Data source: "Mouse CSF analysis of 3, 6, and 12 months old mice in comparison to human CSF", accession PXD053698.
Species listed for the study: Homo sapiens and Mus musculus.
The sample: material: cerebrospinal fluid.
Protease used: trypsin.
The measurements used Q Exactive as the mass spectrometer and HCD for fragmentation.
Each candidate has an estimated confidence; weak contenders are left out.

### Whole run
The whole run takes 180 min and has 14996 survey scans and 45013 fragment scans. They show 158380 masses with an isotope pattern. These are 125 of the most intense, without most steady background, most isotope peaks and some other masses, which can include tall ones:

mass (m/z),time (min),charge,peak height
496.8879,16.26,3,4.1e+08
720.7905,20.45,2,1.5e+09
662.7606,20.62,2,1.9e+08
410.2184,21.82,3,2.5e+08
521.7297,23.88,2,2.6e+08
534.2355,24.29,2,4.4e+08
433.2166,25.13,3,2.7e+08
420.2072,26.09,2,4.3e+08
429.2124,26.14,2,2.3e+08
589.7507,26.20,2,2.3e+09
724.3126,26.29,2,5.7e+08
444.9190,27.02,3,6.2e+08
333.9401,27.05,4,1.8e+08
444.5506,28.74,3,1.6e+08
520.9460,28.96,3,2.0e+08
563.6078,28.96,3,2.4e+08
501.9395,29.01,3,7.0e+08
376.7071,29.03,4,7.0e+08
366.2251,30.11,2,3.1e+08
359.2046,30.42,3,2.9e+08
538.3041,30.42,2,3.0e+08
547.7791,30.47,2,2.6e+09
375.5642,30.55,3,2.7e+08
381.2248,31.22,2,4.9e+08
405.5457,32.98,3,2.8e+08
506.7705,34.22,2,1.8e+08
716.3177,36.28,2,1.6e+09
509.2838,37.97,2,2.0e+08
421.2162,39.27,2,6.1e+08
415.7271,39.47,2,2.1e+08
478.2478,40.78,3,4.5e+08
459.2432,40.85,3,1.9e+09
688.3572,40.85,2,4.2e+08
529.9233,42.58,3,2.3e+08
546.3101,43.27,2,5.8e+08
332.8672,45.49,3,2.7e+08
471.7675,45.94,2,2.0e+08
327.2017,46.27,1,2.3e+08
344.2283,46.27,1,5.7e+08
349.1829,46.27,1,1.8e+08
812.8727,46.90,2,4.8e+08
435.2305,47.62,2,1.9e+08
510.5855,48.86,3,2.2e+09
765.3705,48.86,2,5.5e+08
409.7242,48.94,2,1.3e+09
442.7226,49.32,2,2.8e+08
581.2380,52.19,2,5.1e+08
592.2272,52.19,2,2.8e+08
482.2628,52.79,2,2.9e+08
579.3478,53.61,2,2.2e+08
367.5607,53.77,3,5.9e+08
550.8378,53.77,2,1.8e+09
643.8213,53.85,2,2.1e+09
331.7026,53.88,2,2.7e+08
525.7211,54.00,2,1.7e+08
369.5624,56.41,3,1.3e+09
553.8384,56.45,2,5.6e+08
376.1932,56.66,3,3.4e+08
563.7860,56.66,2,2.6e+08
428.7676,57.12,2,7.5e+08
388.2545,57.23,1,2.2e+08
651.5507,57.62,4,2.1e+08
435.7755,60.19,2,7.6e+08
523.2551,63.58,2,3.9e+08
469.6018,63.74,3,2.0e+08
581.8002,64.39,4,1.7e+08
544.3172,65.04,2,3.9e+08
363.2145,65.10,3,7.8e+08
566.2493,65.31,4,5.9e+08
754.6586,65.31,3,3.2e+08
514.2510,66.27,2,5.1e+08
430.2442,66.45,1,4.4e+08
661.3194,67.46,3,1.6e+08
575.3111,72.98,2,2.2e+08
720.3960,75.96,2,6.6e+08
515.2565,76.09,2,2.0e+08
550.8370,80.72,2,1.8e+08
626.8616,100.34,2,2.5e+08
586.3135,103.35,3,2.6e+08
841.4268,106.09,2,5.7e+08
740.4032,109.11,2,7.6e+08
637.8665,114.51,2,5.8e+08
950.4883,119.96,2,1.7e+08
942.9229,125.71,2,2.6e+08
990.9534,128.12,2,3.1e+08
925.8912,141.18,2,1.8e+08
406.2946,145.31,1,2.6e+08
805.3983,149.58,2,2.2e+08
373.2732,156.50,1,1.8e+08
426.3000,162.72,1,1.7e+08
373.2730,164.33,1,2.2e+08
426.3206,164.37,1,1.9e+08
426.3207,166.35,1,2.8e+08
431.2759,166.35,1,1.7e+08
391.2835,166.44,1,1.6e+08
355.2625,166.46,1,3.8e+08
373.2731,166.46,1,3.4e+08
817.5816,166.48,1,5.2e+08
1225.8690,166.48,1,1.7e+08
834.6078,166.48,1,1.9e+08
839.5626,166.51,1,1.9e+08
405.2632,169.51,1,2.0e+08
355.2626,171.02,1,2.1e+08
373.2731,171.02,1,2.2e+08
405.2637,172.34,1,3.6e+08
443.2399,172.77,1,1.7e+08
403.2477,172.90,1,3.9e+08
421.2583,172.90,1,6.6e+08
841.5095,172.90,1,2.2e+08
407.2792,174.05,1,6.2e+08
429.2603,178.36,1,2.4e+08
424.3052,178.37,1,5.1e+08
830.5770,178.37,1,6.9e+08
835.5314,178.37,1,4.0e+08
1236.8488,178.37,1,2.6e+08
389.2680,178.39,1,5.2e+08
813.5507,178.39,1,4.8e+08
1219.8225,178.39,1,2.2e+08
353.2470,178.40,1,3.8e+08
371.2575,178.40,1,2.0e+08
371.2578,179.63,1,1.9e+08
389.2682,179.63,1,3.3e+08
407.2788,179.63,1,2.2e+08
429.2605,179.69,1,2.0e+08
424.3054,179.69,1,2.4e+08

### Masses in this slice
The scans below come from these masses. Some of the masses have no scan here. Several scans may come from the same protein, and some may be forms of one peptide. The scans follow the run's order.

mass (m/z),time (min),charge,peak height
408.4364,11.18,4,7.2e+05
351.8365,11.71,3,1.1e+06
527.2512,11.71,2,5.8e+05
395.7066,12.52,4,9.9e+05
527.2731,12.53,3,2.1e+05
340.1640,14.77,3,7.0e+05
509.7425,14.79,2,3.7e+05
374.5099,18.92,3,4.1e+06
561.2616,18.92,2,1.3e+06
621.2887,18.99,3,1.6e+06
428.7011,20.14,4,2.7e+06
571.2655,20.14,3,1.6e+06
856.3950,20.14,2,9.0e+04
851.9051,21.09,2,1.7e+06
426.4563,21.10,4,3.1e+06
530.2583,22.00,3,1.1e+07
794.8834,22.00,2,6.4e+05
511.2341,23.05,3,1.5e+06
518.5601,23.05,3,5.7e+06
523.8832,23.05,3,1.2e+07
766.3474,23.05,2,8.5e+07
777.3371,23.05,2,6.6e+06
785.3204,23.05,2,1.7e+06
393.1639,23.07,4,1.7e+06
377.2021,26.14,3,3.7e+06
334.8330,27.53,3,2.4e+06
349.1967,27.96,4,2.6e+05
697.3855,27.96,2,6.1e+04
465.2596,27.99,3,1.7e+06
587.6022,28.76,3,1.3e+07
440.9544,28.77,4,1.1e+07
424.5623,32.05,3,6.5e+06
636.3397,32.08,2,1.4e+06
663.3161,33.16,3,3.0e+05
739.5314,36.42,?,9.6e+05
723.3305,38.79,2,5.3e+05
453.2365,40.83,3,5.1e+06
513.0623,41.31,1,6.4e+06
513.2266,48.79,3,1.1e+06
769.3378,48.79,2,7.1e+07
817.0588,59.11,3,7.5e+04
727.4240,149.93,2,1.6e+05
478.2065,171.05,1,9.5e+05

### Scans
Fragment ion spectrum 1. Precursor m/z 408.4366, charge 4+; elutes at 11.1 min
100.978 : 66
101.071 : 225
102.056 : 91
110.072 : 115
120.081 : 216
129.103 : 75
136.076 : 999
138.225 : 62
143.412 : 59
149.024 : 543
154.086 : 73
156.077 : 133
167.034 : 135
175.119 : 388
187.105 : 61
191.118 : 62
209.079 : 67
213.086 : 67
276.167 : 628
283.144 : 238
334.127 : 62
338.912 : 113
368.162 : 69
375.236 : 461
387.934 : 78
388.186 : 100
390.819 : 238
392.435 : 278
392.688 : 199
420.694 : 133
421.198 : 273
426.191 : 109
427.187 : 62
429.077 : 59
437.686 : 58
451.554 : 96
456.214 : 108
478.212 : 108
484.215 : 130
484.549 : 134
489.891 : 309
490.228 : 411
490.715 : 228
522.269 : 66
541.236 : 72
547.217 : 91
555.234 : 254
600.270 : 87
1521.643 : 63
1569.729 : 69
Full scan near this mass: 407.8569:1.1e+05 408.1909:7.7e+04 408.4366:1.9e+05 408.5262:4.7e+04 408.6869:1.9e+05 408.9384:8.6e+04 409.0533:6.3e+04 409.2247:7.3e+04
Proposed sequence: VDNRDHNEEM[Oxidation]VTR, 99%
Source protein: Secretogranin-1 (Chgb, P16014)
Peak identities:
102.056,immonium E
110.072,immonium H
175.119,y1+
187.105,a2+
276.167,y2+
375.236,y3+
392.435,prec-CH4SO++++
392.688,prec-CH4SO++++ isotope
426.191,b7++
490.715,b8++
522.269,y4+
555.234,b9++
600.270,b5+

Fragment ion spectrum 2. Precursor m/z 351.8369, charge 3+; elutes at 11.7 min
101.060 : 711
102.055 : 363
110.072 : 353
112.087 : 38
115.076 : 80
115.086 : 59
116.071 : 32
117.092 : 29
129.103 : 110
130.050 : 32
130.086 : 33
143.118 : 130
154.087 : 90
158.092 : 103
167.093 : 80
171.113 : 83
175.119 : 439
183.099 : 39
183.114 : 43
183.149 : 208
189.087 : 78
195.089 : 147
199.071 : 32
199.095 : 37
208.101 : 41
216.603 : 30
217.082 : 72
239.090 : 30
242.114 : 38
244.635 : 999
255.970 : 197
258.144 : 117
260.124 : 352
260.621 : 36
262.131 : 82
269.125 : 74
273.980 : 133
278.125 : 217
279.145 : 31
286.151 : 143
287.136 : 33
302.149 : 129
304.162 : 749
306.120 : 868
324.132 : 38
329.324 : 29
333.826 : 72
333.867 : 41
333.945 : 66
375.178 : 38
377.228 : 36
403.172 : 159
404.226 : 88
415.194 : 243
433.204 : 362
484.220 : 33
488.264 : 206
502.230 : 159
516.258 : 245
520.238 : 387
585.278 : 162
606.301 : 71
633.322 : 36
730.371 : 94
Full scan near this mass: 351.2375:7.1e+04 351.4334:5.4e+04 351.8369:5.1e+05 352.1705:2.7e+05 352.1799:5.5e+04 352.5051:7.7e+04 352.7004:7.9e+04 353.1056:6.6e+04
Proposed sequence: EGHPLSEER, 99%
Source protein: Secretogranin-1 (Chgb, P16014)
Peak identities:
102.055,a1+
110.072,immonium H
112.087,immonium R-NH3
158.092,y1-NH3+
167.093,internal-GH-CO
175.119,y1+
189.087,internal-SE-CO
195.089,internal-GH
199.071,internal-SE-H2O
208.101,y3-H2O++
217.082,internal-SE
260.621,y4++
286.151,y2-H2O+
287.136,y2-NH3+
302.149,b6-H2O++
304.162,y2+
306.120,b3-H2O+
324.132,b3+
403.172,b4-H2O+
415.194,y3-H2O+
433.204,y3+
502.230,y4-H2O+
516.258,b5-H2O+
520.238,y4+
633.322,y5+
730.371,y6+

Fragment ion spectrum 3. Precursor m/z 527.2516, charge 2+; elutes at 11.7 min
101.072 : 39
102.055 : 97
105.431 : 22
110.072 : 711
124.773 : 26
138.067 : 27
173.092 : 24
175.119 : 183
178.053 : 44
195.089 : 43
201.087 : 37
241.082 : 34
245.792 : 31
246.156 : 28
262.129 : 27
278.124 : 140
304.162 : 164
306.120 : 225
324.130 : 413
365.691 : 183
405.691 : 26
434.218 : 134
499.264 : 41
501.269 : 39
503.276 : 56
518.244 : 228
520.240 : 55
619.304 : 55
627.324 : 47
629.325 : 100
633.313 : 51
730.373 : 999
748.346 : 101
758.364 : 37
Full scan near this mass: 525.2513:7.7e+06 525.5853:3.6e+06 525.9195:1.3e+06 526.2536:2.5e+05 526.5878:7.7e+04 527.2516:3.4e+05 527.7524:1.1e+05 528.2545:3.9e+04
The same neutral mass as scan 2, at another charge and at about the same time. The peaks in common include that scan's b3+, y1+, y2+, y4+ and y6+.
Proposed sequence: EGHPLSEER, 99%
Source protein: Secretogranin-1 (Chgb, P16014)
Peak identities:
102.055,a1+
110.072,immonium H
175.119,y1+
195.089,internal-GH
304.162,y2+
306.120,b3-H2O+
324.130,b3+
365.691,y6++
434.218,y7++
518.244,prec-H2O++
520.240,y4+
730.373,y6+

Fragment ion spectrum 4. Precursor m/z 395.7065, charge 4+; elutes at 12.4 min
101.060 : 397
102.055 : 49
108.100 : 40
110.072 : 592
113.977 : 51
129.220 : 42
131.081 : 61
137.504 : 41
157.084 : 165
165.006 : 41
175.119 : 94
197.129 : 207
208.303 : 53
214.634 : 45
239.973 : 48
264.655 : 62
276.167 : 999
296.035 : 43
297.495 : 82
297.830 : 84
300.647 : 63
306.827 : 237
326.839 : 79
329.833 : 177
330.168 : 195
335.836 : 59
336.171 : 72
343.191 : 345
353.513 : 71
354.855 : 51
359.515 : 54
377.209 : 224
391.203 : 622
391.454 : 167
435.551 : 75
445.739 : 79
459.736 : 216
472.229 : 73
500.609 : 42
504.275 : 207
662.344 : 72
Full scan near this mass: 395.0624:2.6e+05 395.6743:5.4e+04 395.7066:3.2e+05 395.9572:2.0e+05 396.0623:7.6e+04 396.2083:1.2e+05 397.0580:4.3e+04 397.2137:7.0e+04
Proposed sequence: GRGREPGAHSALDTR, 90%
Source protein: Secretogranin-1 (Chgb, P16014)
Peak identities:
102.055,immonium E
110.072,immonium H
175.119,y1+
276.167,y2+
306.827,b9+++
335.836,b10+++
336.171,b10+++ isotope
359.515,b11+++
391.203,b8++
391.454,prec-NH3++++
435.551,b13+++
459.736,b9++
504.275,y4+
662.344,y6+

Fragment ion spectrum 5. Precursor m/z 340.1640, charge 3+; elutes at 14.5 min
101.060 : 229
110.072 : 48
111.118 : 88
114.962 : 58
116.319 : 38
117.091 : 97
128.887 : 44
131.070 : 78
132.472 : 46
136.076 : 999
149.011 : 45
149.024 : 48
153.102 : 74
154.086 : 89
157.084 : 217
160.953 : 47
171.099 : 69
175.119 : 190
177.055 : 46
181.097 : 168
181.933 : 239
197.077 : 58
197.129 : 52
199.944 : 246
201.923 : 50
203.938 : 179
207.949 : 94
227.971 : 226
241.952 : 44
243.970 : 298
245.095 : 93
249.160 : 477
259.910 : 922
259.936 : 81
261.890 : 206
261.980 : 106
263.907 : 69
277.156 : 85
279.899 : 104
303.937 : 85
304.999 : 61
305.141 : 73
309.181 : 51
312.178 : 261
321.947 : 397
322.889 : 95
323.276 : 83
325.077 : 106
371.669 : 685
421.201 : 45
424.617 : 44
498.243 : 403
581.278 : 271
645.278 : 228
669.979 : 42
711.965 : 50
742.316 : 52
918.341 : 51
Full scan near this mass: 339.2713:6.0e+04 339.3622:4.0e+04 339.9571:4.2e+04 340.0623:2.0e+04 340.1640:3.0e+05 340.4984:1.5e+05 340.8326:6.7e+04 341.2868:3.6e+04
Proposed sequence: IYPM[Oxidation]GEHR, 98%
Source protein: Secretogranin-1 (Chgb, P16014)
Peak identities:
110.072,immonium H
136.076,immonium Y
175.119,y1+
249.160,a2+
277.156,b2+
312.178,y2+
371.669,y6++
498.243,y4+
581.278,y5-CH4SO+
645.278,y5+

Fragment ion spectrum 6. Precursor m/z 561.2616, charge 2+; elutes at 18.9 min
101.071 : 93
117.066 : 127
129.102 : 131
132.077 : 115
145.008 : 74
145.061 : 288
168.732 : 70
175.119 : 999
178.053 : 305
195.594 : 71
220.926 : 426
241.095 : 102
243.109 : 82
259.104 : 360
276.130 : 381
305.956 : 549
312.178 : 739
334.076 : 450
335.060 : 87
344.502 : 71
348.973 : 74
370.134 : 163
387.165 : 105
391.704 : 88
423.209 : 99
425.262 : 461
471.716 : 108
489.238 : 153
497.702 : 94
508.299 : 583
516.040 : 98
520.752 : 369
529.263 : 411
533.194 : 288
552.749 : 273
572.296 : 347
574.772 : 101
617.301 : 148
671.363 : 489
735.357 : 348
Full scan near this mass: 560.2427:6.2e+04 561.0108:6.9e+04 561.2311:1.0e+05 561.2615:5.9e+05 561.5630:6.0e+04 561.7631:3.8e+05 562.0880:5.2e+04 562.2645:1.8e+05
Proposed sequence: SGNQYM[Oxidation]LHR, 99%
Source protein: Kininogen-1 (Kng1, O08677)
Peak identities:
101.071,immonium Q
117.066,a2+
145.061,b2+
175.119,y1+
241.095,b3-H2O+
243.109,internal-NQ
259.104,b3+
312.178,y2+
370.134,b4-NH3+
387.165,b4+
425.262,y3+
489.238,y7++
508.299,y4-CH4SO+
529.263,prec-CH4SO++
533.194,b5-NH3+
552.749,prec-NH3++
572.296,y4+
671.363,y5-CH4SO+
735.357,y5+

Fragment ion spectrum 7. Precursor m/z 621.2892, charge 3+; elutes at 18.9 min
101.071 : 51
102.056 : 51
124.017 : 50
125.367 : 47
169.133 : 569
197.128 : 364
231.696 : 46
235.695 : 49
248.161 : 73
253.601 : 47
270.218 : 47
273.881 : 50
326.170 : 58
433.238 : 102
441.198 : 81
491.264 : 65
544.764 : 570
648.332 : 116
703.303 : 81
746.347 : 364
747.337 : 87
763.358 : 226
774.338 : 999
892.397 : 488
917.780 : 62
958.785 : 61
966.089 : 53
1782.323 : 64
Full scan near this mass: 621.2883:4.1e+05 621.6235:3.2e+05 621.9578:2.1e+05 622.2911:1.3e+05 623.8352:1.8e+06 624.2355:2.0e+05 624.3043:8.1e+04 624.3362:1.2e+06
Proposed sequence: SSREDAGAPVEDSQGQTK, 90%
Source protein: Secretogranin-1 (Chgb, P16014)
Peak identities:
101.071,immonium Q
102.056,immonium E
169.133,internal-PV-CO
197.128,internal-PV
248.161,y2+
326.170,internal-PVE
433.238,y4+
441.198,internal-PVED
544.764,y10++
648.332,y6+
703.303,b7+
746.347,a8+
763.358,y7+
774.338,b8+
892.397,y8+

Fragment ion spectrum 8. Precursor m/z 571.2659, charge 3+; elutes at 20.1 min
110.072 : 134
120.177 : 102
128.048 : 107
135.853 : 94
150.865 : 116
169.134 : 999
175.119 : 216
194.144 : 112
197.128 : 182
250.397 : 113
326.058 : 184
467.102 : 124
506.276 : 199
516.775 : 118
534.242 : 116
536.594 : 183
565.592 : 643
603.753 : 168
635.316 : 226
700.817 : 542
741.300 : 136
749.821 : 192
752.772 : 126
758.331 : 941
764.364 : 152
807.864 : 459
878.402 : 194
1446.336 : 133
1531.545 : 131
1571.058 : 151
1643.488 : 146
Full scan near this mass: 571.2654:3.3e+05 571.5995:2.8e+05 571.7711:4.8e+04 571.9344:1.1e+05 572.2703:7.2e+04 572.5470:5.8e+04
Proposed sequence: PVDNRDHNEEMVTR, 99%
Source protein: Secretogranin-1 (Chgb, P16014)
Peak identities:
110.072,immonium H
169.134,a2+
175.119,y1+
197.128,b2+
506.276,y4+
565.592,prec-NH3+++
603.753,b10++
635.316,y5+
700.817,y11++
749.821,y12-NH3++
758.331,y12++
764.364,y6+
807.864,y13++
878.402,y7+

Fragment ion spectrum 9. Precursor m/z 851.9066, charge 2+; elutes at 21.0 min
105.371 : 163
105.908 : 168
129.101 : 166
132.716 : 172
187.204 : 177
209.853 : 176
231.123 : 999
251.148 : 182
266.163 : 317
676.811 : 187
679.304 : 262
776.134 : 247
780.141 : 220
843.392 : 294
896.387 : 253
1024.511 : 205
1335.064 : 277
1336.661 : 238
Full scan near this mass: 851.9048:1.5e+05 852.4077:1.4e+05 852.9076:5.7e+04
Proposed sequence: KHIEDSGEKPNTFSN, 60%
Source protein: Secretogranin-1 (Chgb, P16014), if the peptide is right
Peak identities:
266.163,b2+
679.304,y6+
843.392,prec-NH3++
1024.511,b9+
1336.661,b12+

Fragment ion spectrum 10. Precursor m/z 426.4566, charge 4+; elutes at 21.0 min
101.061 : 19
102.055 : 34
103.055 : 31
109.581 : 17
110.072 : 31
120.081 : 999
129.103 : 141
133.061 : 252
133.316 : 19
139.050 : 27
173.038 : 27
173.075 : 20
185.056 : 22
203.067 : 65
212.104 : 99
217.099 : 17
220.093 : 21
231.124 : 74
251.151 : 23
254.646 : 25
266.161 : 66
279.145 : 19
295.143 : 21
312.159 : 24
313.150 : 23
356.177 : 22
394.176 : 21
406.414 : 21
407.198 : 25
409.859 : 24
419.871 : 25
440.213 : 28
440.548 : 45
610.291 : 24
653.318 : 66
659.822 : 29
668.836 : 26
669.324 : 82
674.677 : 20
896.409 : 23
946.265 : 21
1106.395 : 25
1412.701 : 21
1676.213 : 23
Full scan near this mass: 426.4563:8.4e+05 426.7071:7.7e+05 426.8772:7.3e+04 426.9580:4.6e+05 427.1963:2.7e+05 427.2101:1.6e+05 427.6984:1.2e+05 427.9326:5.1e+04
Proposed sequence: KHIEDSGEKPNTFSN, 99%
Source protein: Secretogranin-1 (Chgb, P16014)
Peak identities:
102.055,immonium E
110.072,immonium H
120.081,immonium F
133.061,y1+
203.067,y2-NH3+
212.104,internal-PN
220.093,y2+
251.151,internal-HI
254.646,b4++
266.161,b2+
312.159,b5++
313.150,internal-PNT
659.822,b12-H2O++
668.836,b12++
896.409,b8+

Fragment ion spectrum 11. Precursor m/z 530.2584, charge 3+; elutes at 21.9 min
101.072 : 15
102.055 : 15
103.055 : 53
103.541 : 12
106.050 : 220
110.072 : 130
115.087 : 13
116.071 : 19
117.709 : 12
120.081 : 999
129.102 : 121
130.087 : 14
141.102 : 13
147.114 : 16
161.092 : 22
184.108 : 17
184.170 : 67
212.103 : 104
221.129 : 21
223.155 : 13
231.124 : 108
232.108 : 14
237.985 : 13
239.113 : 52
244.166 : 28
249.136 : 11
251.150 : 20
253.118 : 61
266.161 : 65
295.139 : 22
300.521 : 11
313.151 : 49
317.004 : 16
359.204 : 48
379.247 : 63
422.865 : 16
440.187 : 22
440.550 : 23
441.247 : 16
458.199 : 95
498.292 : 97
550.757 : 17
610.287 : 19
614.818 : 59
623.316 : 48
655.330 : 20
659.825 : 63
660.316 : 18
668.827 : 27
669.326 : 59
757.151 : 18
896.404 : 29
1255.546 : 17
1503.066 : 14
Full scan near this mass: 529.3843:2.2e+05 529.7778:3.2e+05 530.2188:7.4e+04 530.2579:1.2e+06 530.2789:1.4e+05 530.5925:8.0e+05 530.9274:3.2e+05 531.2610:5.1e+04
Relative to scan 10, this peptide measures about 114.04 Da lighter. Shared peaks include that scan's b2+, b8+ and b12++. Shifted by that mass: that scan's y2+ to 106.050 (y1+ here).
Proposed sequence: KHIEDSGEKPNTFS, 90%
Source protein: Secretogranin-1 (Chgb, P16014)
Peak identities:
102.055,immonium E
106.050,y1+
110.072,immonium H
120.081,immonium F
184.108,internal-PN-CO
212.103,internal-PN
223.155,internal-HI-CO
249.136,b2-NH3+
251.150,internal-HI
253.118,y2+
266.161,b2+
295.139,internal-PNT-H2O
313.151,internal-PNT
379.247,b3+
441.247,internal-KPNT
623.316,b5+
659.825,b12-H2O++
660.316,b12-NH3++
668.827,b12++
896.404,b8+

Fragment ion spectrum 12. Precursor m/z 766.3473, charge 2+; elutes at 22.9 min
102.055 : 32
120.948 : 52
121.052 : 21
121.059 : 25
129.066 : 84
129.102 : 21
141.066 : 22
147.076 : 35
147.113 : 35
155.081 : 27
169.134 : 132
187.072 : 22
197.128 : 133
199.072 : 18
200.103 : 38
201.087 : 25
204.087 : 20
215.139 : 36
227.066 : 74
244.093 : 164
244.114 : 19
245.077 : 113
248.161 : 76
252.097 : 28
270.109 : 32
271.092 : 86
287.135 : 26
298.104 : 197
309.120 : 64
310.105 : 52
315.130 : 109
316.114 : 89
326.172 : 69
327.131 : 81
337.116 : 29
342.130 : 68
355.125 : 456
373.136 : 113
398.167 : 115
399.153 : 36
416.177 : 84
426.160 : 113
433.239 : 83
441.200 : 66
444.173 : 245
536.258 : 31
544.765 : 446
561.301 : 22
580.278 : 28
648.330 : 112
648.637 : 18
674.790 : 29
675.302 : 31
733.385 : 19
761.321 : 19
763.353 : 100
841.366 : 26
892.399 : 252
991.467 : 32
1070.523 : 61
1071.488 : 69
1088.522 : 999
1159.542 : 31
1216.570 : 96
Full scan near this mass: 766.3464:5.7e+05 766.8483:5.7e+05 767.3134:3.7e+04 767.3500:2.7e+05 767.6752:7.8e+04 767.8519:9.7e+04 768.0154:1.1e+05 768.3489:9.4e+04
Against scan 7, the neutral mass is about 330.17 Da lighter. The peaks in common include scan 7's y2+, y4+, y6+, y7+, y8+ and y10++. Shifted by that mass: that scan's b7+ to 373.136 (b4+ here), b8+ to 444.173 (b5+ here).
Proposed sequence: EDAGAPVEDSQGQTK, 99%
Source protein: Secretogranin-1 (Chgb, P16014)
Peak identities:
102.055,a1+
129.066,internal-AG
129.102,y1-H2O+
147.113,y1+
169.134,internal-PV-CO
187.072,internal-DA
197.128,internal-PV
200.103,internal-AGA
227.066,b2-H2O+
244.093,internal-DAG
245.077,b2+
248.161,y2+
287.135,internal-GQT
298.104,b3-H2O+
315.130,internal-DAGA
316.114,b3+
326.172,internal-PVE
355.125,b4-H2O+
373.136,b4+
416.177,a5+
426.160,b5-H2O+
433.239,y4+
441.200,internal-PVED
444.173,b5+
544.765,y10++
561.301,y5+
580.278,y11++
648.330,y6+
763.353,y7+
892.399,y8+
991.467,y9+
1070.523,y10-H2O+
1071.488,y10-NH3+
1088.522,y10+
1216.570,y12+

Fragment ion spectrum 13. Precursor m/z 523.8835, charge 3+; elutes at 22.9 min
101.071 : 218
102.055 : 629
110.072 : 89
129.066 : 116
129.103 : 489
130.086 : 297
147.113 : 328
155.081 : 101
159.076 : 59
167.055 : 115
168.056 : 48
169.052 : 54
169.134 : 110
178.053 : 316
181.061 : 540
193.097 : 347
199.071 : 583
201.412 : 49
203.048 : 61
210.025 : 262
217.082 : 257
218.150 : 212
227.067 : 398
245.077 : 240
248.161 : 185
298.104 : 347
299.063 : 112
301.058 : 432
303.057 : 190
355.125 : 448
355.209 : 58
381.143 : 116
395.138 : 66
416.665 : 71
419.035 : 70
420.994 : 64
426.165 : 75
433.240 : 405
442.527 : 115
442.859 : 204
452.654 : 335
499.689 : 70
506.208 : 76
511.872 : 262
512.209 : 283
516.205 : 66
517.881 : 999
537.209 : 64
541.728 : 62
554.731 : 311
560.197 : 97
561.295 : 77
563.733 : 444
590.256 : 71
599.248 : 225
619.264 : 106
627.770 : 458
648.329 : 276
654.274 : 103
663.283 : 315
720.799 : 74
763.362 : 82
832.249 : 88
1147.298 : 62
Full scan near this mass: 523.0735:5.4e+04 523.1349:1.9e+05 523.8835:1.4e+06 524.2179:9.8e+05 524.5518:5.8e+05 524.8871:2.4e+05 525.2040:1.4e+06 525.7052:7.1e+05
Against scan 12, the neutral mass is about 37.95 Da heavier. Shared peaks include scan 12's b2+, y1+, y2+, y4+, y5+, y6+ and y7+. Moved by the same mass, divided by the ion's charge: scan 12's y10++ to 563.733, y11++ to 599.248.
Proposed sequence: EDAGAPVEDSQGQTK + a calcium ion in place of two protons (+37.947 Da) (site open), 90%
Source protein: Secretogranin-1 (Chgb, P16014)
Peak identities:
101.071,immonium Q
102.055,a1+
129.066,internal-AG
129.103,y1-H2O+
130.086,y1-NH3+
147.113,y1+
217.082,a2+
227.067,b2-H2O+
245.077,b2+
248.161,y2+
298.104,b3-H2O+
355.125,b4-H2O+
426.165,b5-H2O+
433.240,y4+
442.527,y13+++
506.208,y9-H2O++
517.881,prec-H2O+++
554.731,y10-H2O++
561.295,y5+
563.733,y10++
590.256,y11-H2O++
599.248,y11++
619.264,y12-NH3++
627.770,y12++
648.329,y6+
654.274,y13-H2O++
663.283,y13++
720.799,y14++
763.362,y7+

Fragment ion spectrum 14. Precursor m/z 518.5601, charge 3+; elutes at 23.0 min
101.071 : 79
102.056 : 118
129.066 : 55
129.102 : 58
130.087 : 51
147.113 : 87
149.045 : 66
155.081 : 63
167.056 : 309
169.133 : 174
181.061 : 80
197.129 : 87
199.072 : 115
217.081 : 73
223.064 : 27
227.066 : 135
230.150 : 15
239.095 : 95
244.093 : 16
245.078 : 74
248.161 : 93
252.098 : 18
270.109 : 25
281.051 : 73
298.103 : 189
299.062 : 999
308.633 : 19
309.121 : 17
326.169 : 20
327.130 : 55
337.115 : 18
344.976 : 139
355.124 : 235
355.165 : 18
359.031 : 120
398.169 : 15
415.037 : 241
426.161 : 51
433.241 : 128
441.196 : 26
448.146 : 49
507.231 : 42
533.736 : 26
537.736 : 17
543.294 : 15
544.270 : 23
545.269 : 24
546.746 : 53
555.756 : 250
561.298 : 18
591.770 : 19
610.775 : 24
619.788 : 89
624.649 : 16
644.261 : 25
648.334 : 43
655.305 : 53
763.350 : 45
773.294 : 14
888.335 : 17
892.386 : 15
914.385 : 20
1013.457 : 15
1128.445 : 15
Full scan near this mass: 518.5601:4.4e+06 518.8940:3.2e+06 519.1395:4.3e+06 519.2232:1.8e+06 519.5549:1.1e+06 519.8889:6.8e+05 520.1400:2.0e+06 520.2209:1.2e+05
Relative to scan 12, this peptide measures about 21.98 Da heavier. The peaks in common include that scan's b2+, y1+, y2+, y4+, y5+, y6+ and y7+. Shifted by that mass, divided by the ion's charge: that scan's y8+ to 914.385, y9+ to 1013.457, y10++ to 555.756.
Proposed sequence: EDAGAPVEDSQGQTK with a sodium ion in place of a proton (+21.982 Da) (unlocalised), 90%
Source protein: Secretogranin-1 (Chgb, P16014)
Peak identities:
101.071,immonium Q
102.056,a1+
129.102,y1-H2O+
130.087,y1-NH3+
147.113,y1+
217.081,a2+
227.066,b2-H2O+
230.150,y2-H2O+
244.093,internal-DAG
245.078,b2+
248.161,y2+
298.103,b3-H2O+
355.124,b4-H2O+
426.161,b5-H2O+
433.241,y4+
507.231,y9++
543.294,y5-H2O+
544.270,y5-NH3+
546.746,y10-H2O++
555.756,y10++
561.298,y5+
610.775,y12-H2O++
619.788,y12++
648.334,y6+
655.305,y13++
763.350,y7+
888.335,b9-H2O+
914.385,y8+
1013.457,y9+

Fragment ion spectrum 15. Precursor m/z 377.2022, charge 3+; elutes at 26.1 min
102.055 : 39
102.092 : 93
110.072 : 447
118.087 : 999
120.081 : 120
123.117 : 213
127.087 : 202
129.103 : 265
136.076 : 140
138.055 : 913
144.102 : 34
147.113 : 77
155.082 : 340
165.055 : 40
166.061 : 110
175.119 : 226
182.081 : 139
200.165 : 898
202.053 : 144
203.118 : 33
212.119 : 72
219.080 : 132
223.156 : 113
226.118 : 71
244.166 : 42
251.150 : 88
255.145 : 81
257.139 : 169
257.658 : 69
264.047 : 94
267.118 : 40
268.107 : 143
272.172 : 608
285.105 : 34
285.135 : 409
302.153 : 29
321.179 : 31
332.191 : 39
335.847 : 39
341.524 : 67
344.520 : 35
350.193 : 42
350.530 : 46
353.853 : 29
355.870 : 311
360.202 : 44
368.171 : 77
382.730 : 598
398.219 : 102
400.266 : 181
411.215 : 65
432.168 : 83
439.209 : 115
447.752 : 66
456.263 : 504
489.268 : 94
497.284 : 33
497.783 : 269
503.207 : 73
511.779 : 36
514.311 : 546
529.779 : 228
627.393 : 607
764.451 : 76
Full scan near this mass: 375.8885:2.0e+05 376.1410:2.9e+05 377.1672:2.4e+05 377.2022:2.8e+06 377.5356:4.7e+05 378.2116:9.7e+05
Proposed sequence: AM[Oxidation]FHINKPR, 99%
Source protein: Fetuin-B (Fetub, Q9QXC1)
Peak identities:
110.072,immonium H
120.081,immonium F
155.082,b2-CH4SO+
175.119,y1+
219.080,b2+
255.145,y2-NH3+
257.658,y4++
272.172,y2+
302.153,b3-CH4SO+
355.870,prec-CH4SO+++
382.730,y6++
398.219,internal-FHI
400.266,y3+
432.168,internal-M[Oxidation]FH
439.209,b4-CH4SO+
447.752,y7-NH3++
456.263,y7++
497.284,y4-NH3+
497.783,y8-CH4SO++
503.207,b4+
514.311,y4+
529.779,y8++
627.393,y5+
764.451,y6+

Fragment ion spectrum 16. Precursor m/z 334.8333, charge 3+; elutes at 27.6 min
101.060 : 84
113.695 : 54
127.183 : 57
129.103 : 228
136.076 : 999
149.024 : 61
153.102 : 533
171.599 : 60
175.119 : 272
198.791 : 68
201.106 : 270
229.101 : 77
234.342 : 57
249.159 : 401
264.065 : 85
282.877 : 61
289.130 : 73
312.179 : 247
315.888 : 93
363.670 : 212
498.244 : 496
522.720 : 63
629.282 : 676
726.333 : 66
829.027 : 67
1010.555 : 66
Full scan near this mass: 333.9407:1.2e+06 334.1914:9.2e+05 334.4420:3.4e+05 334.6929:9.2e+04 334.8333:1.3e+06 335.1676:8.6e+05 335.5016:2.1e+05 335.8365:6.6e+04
Compared with scan 5, the neutral mass is about 15.99 Da lighter. The peaks in common include that scan's y1+, y2+ and y4+. Moved by the same mass, divided by the ion's charge: scan 5's y5+ to 629.282, y6++ to 363.670.
Proposed sequence: IYPMGEHR, 99%
Source protein: Secretogranin-1 (Chgb, P16014)
Peak identities:
136.076,immonium Y
175.119,y1+
201.106,internal-PM-CO
229.101,internal-PM
249.159,a2+
312.179,y2+
363.670,y6++
498.244,y4+
629.282,y5+
726.333,y6+

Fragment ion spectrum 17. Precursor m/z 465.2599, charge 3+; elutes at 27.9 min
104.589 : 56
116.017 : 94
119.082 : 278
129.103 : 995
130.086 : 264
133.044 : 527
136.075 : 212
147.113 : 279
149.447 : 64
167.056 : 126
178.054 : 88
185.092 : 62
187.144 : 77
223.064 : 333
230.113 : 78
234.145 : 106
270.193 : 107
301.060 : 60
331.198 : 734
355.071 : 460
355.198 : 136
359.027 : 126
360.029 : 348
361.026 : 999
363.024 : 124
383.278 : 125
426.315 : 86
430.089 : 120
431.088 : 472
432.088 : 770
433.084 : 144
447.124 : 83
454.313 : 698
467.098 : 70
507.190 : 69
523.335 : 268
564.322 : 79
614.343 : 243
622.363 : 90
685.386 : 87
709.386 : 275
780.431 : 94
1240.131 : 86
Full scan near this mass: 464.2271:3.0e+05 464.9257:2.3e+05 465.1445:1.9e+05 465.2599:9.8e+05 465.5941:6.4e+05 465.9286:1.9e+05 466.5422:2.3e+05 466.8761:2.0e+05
Proposed sequence: RIIAC[Carbamidomethyl]ASYKPSK, 99%
Source protein: Complement C5 (C5, P06684)
Peak identities:
129.103,y1-H2O+
130.086,y1-NH3+
133.044,immonium C(cam)
136.075,immonium Y
147.113,y1+
234.145,y2+
270.193,b2+
331.198,y3+
355.198,y6++
383.278,b3+
454.313,b4+
614.343,b5+
622.363,y5+
685.386,b6+
709.386,y6+
780.431,y7+

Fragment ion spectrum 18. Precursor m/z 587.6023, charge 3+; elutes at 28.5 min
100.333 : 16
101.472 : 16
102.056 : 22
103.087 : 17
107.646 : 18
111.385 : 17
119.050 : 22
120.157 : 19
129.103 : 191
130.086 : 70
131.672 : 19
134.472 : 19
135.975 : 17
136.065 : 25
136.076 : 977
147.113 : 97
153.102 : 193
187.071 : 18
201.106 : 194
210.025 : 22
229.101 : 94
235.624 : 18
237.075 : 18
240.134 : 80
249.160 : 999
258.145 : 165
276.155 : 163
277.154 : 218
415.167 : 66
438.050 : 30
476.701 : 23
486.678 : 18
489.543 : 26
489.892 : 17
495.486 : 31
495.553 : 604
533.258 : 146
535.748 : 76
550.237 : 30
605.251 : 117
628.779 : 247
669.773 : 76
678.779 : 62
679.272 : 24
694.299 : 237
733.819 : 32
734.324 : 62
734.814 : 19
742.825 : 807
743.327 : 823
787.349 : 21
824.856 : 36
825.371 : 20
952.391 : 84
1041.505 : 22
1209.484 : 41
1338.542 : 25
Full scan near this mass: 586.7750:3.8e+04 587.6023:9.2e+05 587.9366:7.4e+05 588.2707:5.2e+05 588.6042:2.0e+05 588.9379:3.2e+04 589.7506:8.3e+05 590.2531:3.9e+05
Proposed sequence: IYPMGEHREDAGEEK, 99%
Source protein: Secretogranin-1 (Chgb, P16014)
Peak identities:
102.056,immonium E
129.103,y1-H2O+
130.086,y1-NH3+
136.076,immonium Y
147.113,y1+
187.071,internal-GE
201.106,internal-PM-CO
229.101,internal-PM
249.160,a2+
258.145,y2-H2O+
276.155,y2+
277.154,b2+
415.167,internal-PMGE
495.553,y13+++
533.258,y5+
535.748,y9++
628.779,y11++
694.299,y12++
733.819,y13-H2O++
734.324,b13-H2O++
734.814,b13-NH3++
742.825,y13++
743.327,b13++

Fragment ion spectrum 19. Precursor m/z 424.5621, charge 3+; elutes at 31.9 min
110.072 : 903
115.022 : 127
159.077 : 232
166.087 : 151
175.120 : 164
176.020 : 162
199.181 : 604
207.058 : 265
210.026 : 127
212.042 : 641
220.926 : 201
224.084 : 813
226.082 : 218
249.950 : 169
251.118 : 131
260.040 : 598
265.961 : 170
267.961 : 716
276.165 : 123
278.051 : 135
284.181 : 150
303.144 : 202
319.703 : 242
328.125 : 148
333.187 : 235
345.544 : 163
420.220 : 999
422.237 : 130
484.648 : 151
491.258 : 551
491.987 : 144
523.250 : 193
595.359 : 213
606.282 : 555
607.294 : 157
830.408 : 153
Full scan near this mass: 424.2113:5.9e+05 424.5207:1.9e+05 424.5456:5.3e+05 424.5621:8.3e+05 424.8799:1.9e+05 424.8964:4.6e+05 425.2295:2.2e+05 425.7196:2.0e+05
Proposed sequence: LLRDPADASGTR, 99%
Source protein: Secretogranin-1 (Chgb, P16014)
Peak identities:
175.120,y1+
199.181,a2+
276.165,y2+
333.187,y3+
420.220,y4+
491.258,y5+
523.250,y10++
595.359,b5+
606.282,y6+

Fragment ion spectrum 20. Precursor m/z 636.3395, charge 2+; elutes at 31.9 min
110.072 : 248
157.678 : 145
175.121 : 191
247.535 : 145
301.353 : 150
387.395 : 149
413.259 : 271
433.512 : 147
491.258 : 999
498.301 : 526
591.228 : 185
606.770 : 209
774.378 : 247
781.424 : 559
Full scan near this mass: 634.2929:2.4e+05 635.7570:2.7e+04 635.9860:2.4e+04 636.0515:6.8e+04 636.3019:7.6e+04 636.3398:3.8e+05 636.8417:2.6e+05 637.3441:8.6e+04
Proposed sequence: LLRDPADASGTR, 90%
Source protein: Secretogranin-1 (Chgb, P16014)
Peak identities:
175.121,y1+
491.258,y5+
498.301,b4+
774.378,y8+
781.424,b7+

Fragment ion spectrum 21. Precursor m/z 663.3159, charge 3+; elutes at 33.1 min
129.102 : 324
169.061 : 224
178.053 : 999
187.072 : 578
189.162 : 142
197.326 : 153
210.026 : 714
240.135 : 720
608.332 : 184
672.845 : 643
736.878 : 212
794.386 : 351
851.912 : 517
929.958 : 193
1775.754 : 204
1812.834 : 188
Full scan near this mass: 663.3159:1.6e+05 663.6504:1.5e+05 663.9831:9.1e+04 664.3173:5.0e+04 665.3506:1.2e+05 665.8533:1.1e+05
Proposed sequence: EGVDDQESLRPSNQQASK, 90%
Source protein: Secretogranin-1 (Chgb, P16014)
Peak identities:
129.102,y1-H2O+
169.061,b2-H2O+
187.072,b2+
608.332,y11++
672.845,y12++
736.878,y13++
794.386,y14++
851.912,y15++
929.958,y17++

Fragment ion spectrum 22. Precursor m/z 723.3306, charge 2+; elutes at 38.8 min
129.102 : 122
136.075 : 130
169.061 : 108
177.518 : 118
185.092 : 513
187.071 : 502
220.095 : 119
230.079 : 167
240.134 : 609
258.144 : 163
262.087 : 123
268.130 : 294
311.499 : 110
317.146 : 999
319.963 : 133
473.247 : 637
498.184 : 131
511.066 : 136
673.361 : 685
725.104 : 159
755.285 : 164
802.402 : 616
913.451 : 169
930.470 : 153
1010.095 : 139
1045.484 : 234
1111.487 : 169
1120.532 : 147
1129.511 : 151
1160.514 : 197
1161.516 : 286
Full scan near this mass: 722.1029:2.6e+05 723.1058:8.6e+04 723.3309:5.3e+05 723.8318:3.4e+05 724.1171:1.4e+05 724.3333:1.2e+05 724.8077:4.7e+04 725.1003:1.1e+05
Proposed sequence: EGVDDQESLRPSN, 99%
Source protein: Secretogranin-1 (Chgb, P16014)
Peak identities:
169.061,b2-H2O+
185.092,internal-PS
187.071,b2+
220.095,y2+
258.144,a3+
268.130,b3-H2O+
317.146,y3+
473.247,y4+
498.184,b5-H2O+
673.361,y6+
755.285,b7-H2O+
802.402,y7+
930.470,y8+
1045.484,y9+
1111.487,b10-H2O+
1129.511,b10+
1160.514,y10+

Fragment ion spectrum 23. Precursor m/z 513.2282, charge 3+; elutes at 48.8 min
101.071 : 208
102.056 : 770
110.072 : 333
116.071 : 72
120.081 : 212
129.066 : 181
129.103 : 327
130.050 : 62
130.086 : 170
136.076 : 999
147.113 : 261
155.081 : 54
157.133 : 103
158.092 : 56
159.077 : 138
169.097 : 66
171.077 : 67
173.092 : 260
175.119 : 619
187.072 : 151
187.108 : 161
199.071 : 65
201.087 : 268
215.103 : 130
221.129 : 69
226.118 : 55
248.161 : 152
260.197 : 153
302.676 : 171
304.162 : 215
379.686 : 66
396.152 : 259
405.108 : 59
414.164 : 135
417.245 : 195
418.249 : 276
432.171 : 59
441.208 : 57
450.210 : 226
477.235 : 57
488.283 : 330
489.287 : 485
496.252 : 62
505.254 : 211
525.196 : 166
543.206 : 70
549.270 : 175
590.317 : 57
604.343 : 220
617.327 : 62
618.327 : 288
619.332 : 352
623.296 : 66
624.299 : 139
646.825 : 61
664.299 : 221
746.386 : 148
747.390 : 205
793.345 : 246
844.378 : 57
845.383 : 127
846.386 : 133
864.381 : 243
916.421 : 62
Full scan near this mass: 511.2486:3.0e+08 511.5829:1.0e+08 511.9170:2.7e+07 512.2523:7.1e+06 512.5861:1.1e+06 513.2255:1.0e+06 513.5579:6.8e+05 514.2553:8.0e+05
Proposed sequence: ESNTELAEDC[Carbamidomethyl]EIK, 99%
Source protein: Kininogen-1 (Kng1, O08677)
Peak identities:
102.056,a1+
129.103,y1-H2O+
130.086,y1-NH3+
147.113,y1+
199.071,b2-H2O+
260.197,y2+
405.108,internal-EDC[Carbamidomethyl]
414.164,b4-H2O+
432.171,b4+
543.206,b5-H2O+
549.270,y4+
664.299,y5+
793.345,y6+
864.381,y7+

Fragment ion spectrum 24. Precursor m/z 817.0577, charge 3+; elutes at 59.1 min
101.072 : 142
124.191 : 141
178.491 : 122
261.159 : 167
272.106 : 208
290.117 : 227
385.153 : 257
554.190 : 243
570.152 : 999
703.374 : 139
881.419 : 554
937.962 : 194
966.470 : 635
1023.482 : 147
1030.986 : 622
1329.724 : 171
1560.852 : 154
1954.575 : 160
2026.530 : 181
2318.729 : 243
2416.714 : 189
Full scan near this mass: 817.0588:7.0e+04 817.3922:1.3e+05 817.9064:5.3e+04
Proposed sequence: MSAVEGIC[Carbamidomethyl]TSGSSAASLHTSRPSR, 90%
Source protein: Complement C5 (C5, P06684)
Peak identities:
272.106,b3-H2O+
290.117,b3+
881.419,y17++
937.962,y18++
966.470,y19++
1030.986,y20++

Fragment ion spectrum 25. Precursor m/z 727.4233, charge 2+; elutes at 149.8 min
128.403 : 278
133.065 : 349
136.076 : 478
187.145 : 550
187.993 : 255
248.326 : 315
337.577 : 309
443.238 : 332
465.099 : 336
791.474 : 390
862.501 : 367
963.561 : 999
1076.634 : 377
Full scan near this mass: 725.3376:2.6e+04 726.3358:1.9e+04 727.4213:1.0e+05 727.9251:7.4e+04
Proposed sequence: TLYLTAFSVIGIR, 90%
Source protein: Complement C5 (C5, P06684)
Peak identities:
136.076,immonium Y
187.145,a2+
791.474,y7+
862.501,y8+
963.561,y9+
1076.634,y10+

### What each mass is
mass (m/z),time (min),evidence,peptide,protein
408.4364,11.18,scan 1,VDNRDHNEEM[Oxidation]VTR,Chgb
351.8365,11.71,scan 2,EGHPLSEER,Chgb
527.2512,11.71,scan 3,EGHPLSEER,Chgb
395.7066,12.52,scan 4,GRGREPGAHSALDTR,Chgb
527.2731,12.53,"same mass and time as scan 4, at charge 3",GRGREPGAHSALDTR,Chgb
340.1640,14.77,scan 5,IYPM[Oxidation]GEHR,Chgb
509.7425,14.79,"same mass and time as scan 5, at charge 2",IYPM[Oxidation]GEHR,Chgb
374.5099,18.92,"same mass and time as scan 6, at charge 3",SGNQYM[Oxidation]LHR,Kng1
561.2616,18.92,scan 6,SGNQYM[Oxidation]LHR,Kng1
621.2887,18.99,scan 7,SSREDAGAPVEDSQGQTK,Chgb
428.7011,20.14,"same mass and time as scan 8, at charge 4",PVDNRDHNEEMVTR,Chgb
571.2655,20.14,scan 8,PVDNRDHNEEMVTR,Chgb
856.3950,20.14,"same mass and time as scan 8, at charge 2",PVDNRDHNEEMVTR,Chgb
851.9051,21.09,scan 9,KHIEDSGEKPNTFSN (uncertain),"Chgb, if the peptide is right"
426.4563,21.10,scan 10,KHIEDSGEKPNTFSN,Chgb
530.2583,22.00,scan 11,KHIEDSGEKPNTFS,Chgb
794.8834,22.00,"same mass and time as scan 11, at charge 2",KHIEDSGEKPNTFS,Chgb
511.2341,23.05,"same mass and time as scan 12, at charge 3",EDAGAPVEDSQGQTK,Chgb
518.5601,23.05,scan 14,EDAGAPVEDSQGQTK with a sodium ion in place of a proton (+21.982 Da); the site is not settled,Chgb
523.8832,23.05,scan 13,EDAGAPVEDSQGQTK + a calcium ion in place of two protons (+37.947 Da) (site open),Chgb
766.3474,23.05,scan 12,EDAGAPVEDSQGQTK,Chgb
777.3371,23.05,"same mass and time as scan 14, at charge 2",EDAGAPVEDSQGQTK with a sodium ion in place of a proton (+21.982 Da); the site is not settled,Chgb
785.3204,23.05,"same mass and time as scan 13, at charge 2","EDAGAPVEDSQGQTK plus a calcium ion in place of two protons (+37.947 Da), site not determined",Chgb
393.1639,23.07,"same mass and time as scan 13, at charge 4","EDAGAPVEDSQGQTK plus a calcium ion in place of two protons (+37.947 Da), site not determined",Chgb
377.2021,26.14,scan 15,AM[Oxidation]FHINKPR,Fetub
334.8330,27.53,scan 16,IYPMGEHR,Chgb
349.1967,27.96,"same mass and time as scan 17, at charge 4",RIIAC[Carbamidomethyl]ASYKPSK,C5
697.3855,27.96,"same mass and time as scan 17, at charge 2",RIIAC[Carbamidomethyl]ASYKPSK,C5
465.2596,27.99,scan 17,RIIAC[Carbamidomethyl]ASYKPSK,C5
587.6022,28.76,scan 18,IYPMGEHREDAGEEK,Chgb
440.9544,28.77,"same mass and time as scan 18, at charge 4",IYPMGEHREDAGEEK,Chgb
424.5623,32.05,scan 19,LLRDPADASGTR,Chgb
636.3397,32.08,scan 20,LLRDPADASGTR,Chgb
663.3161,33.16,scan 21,EGVDDQESLRPSNQQASK,Chgb
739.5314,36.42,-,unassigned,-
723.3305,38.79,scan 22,EGVDDQESLRPSN,Chgb
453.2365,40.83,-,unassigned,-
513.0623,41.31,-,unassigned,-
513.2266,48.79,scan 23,ESNTELAEDC[Carbamidomethyl]EIK,Kng1
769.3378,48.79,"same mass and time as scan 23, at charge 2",ESNTELAEDC[Carbamidomethyl]EIK,Kng1
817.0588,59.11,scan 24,MSAVEGIC[Carbamidomethyl]TSGSSAASLHTSRPSR,C5
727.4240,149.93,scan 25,TLYLTAFSVIGIR,C5
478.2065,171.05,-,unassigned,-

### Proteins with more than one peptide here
- Scans 1, 2, 3, 4, 5, 7, 8, 10, 11, 12, 13, 14, 16, 18, 19, 20, 21 and 22: 13 peptides of Secretogranin-1 (Chgb, P16014). These scans cover residues 22-35, 85-96, 99-116, 131-148, 170-199, 303-311 and 419-433 of its 677 residues. Scan 9 may belong here too.
- Scans 6 and 23: 2 peptides of Kininogen-1 (Kng1, O08677). These scans cover residues 50-58 and 330-342 of its 661 residues.
- Scans 17, 24 and 25: 3 peptides of Complement C5 (C5, P06684). These scans cover residues 863-886, 1145-1157 and 1405-1416 of its 1680 residues.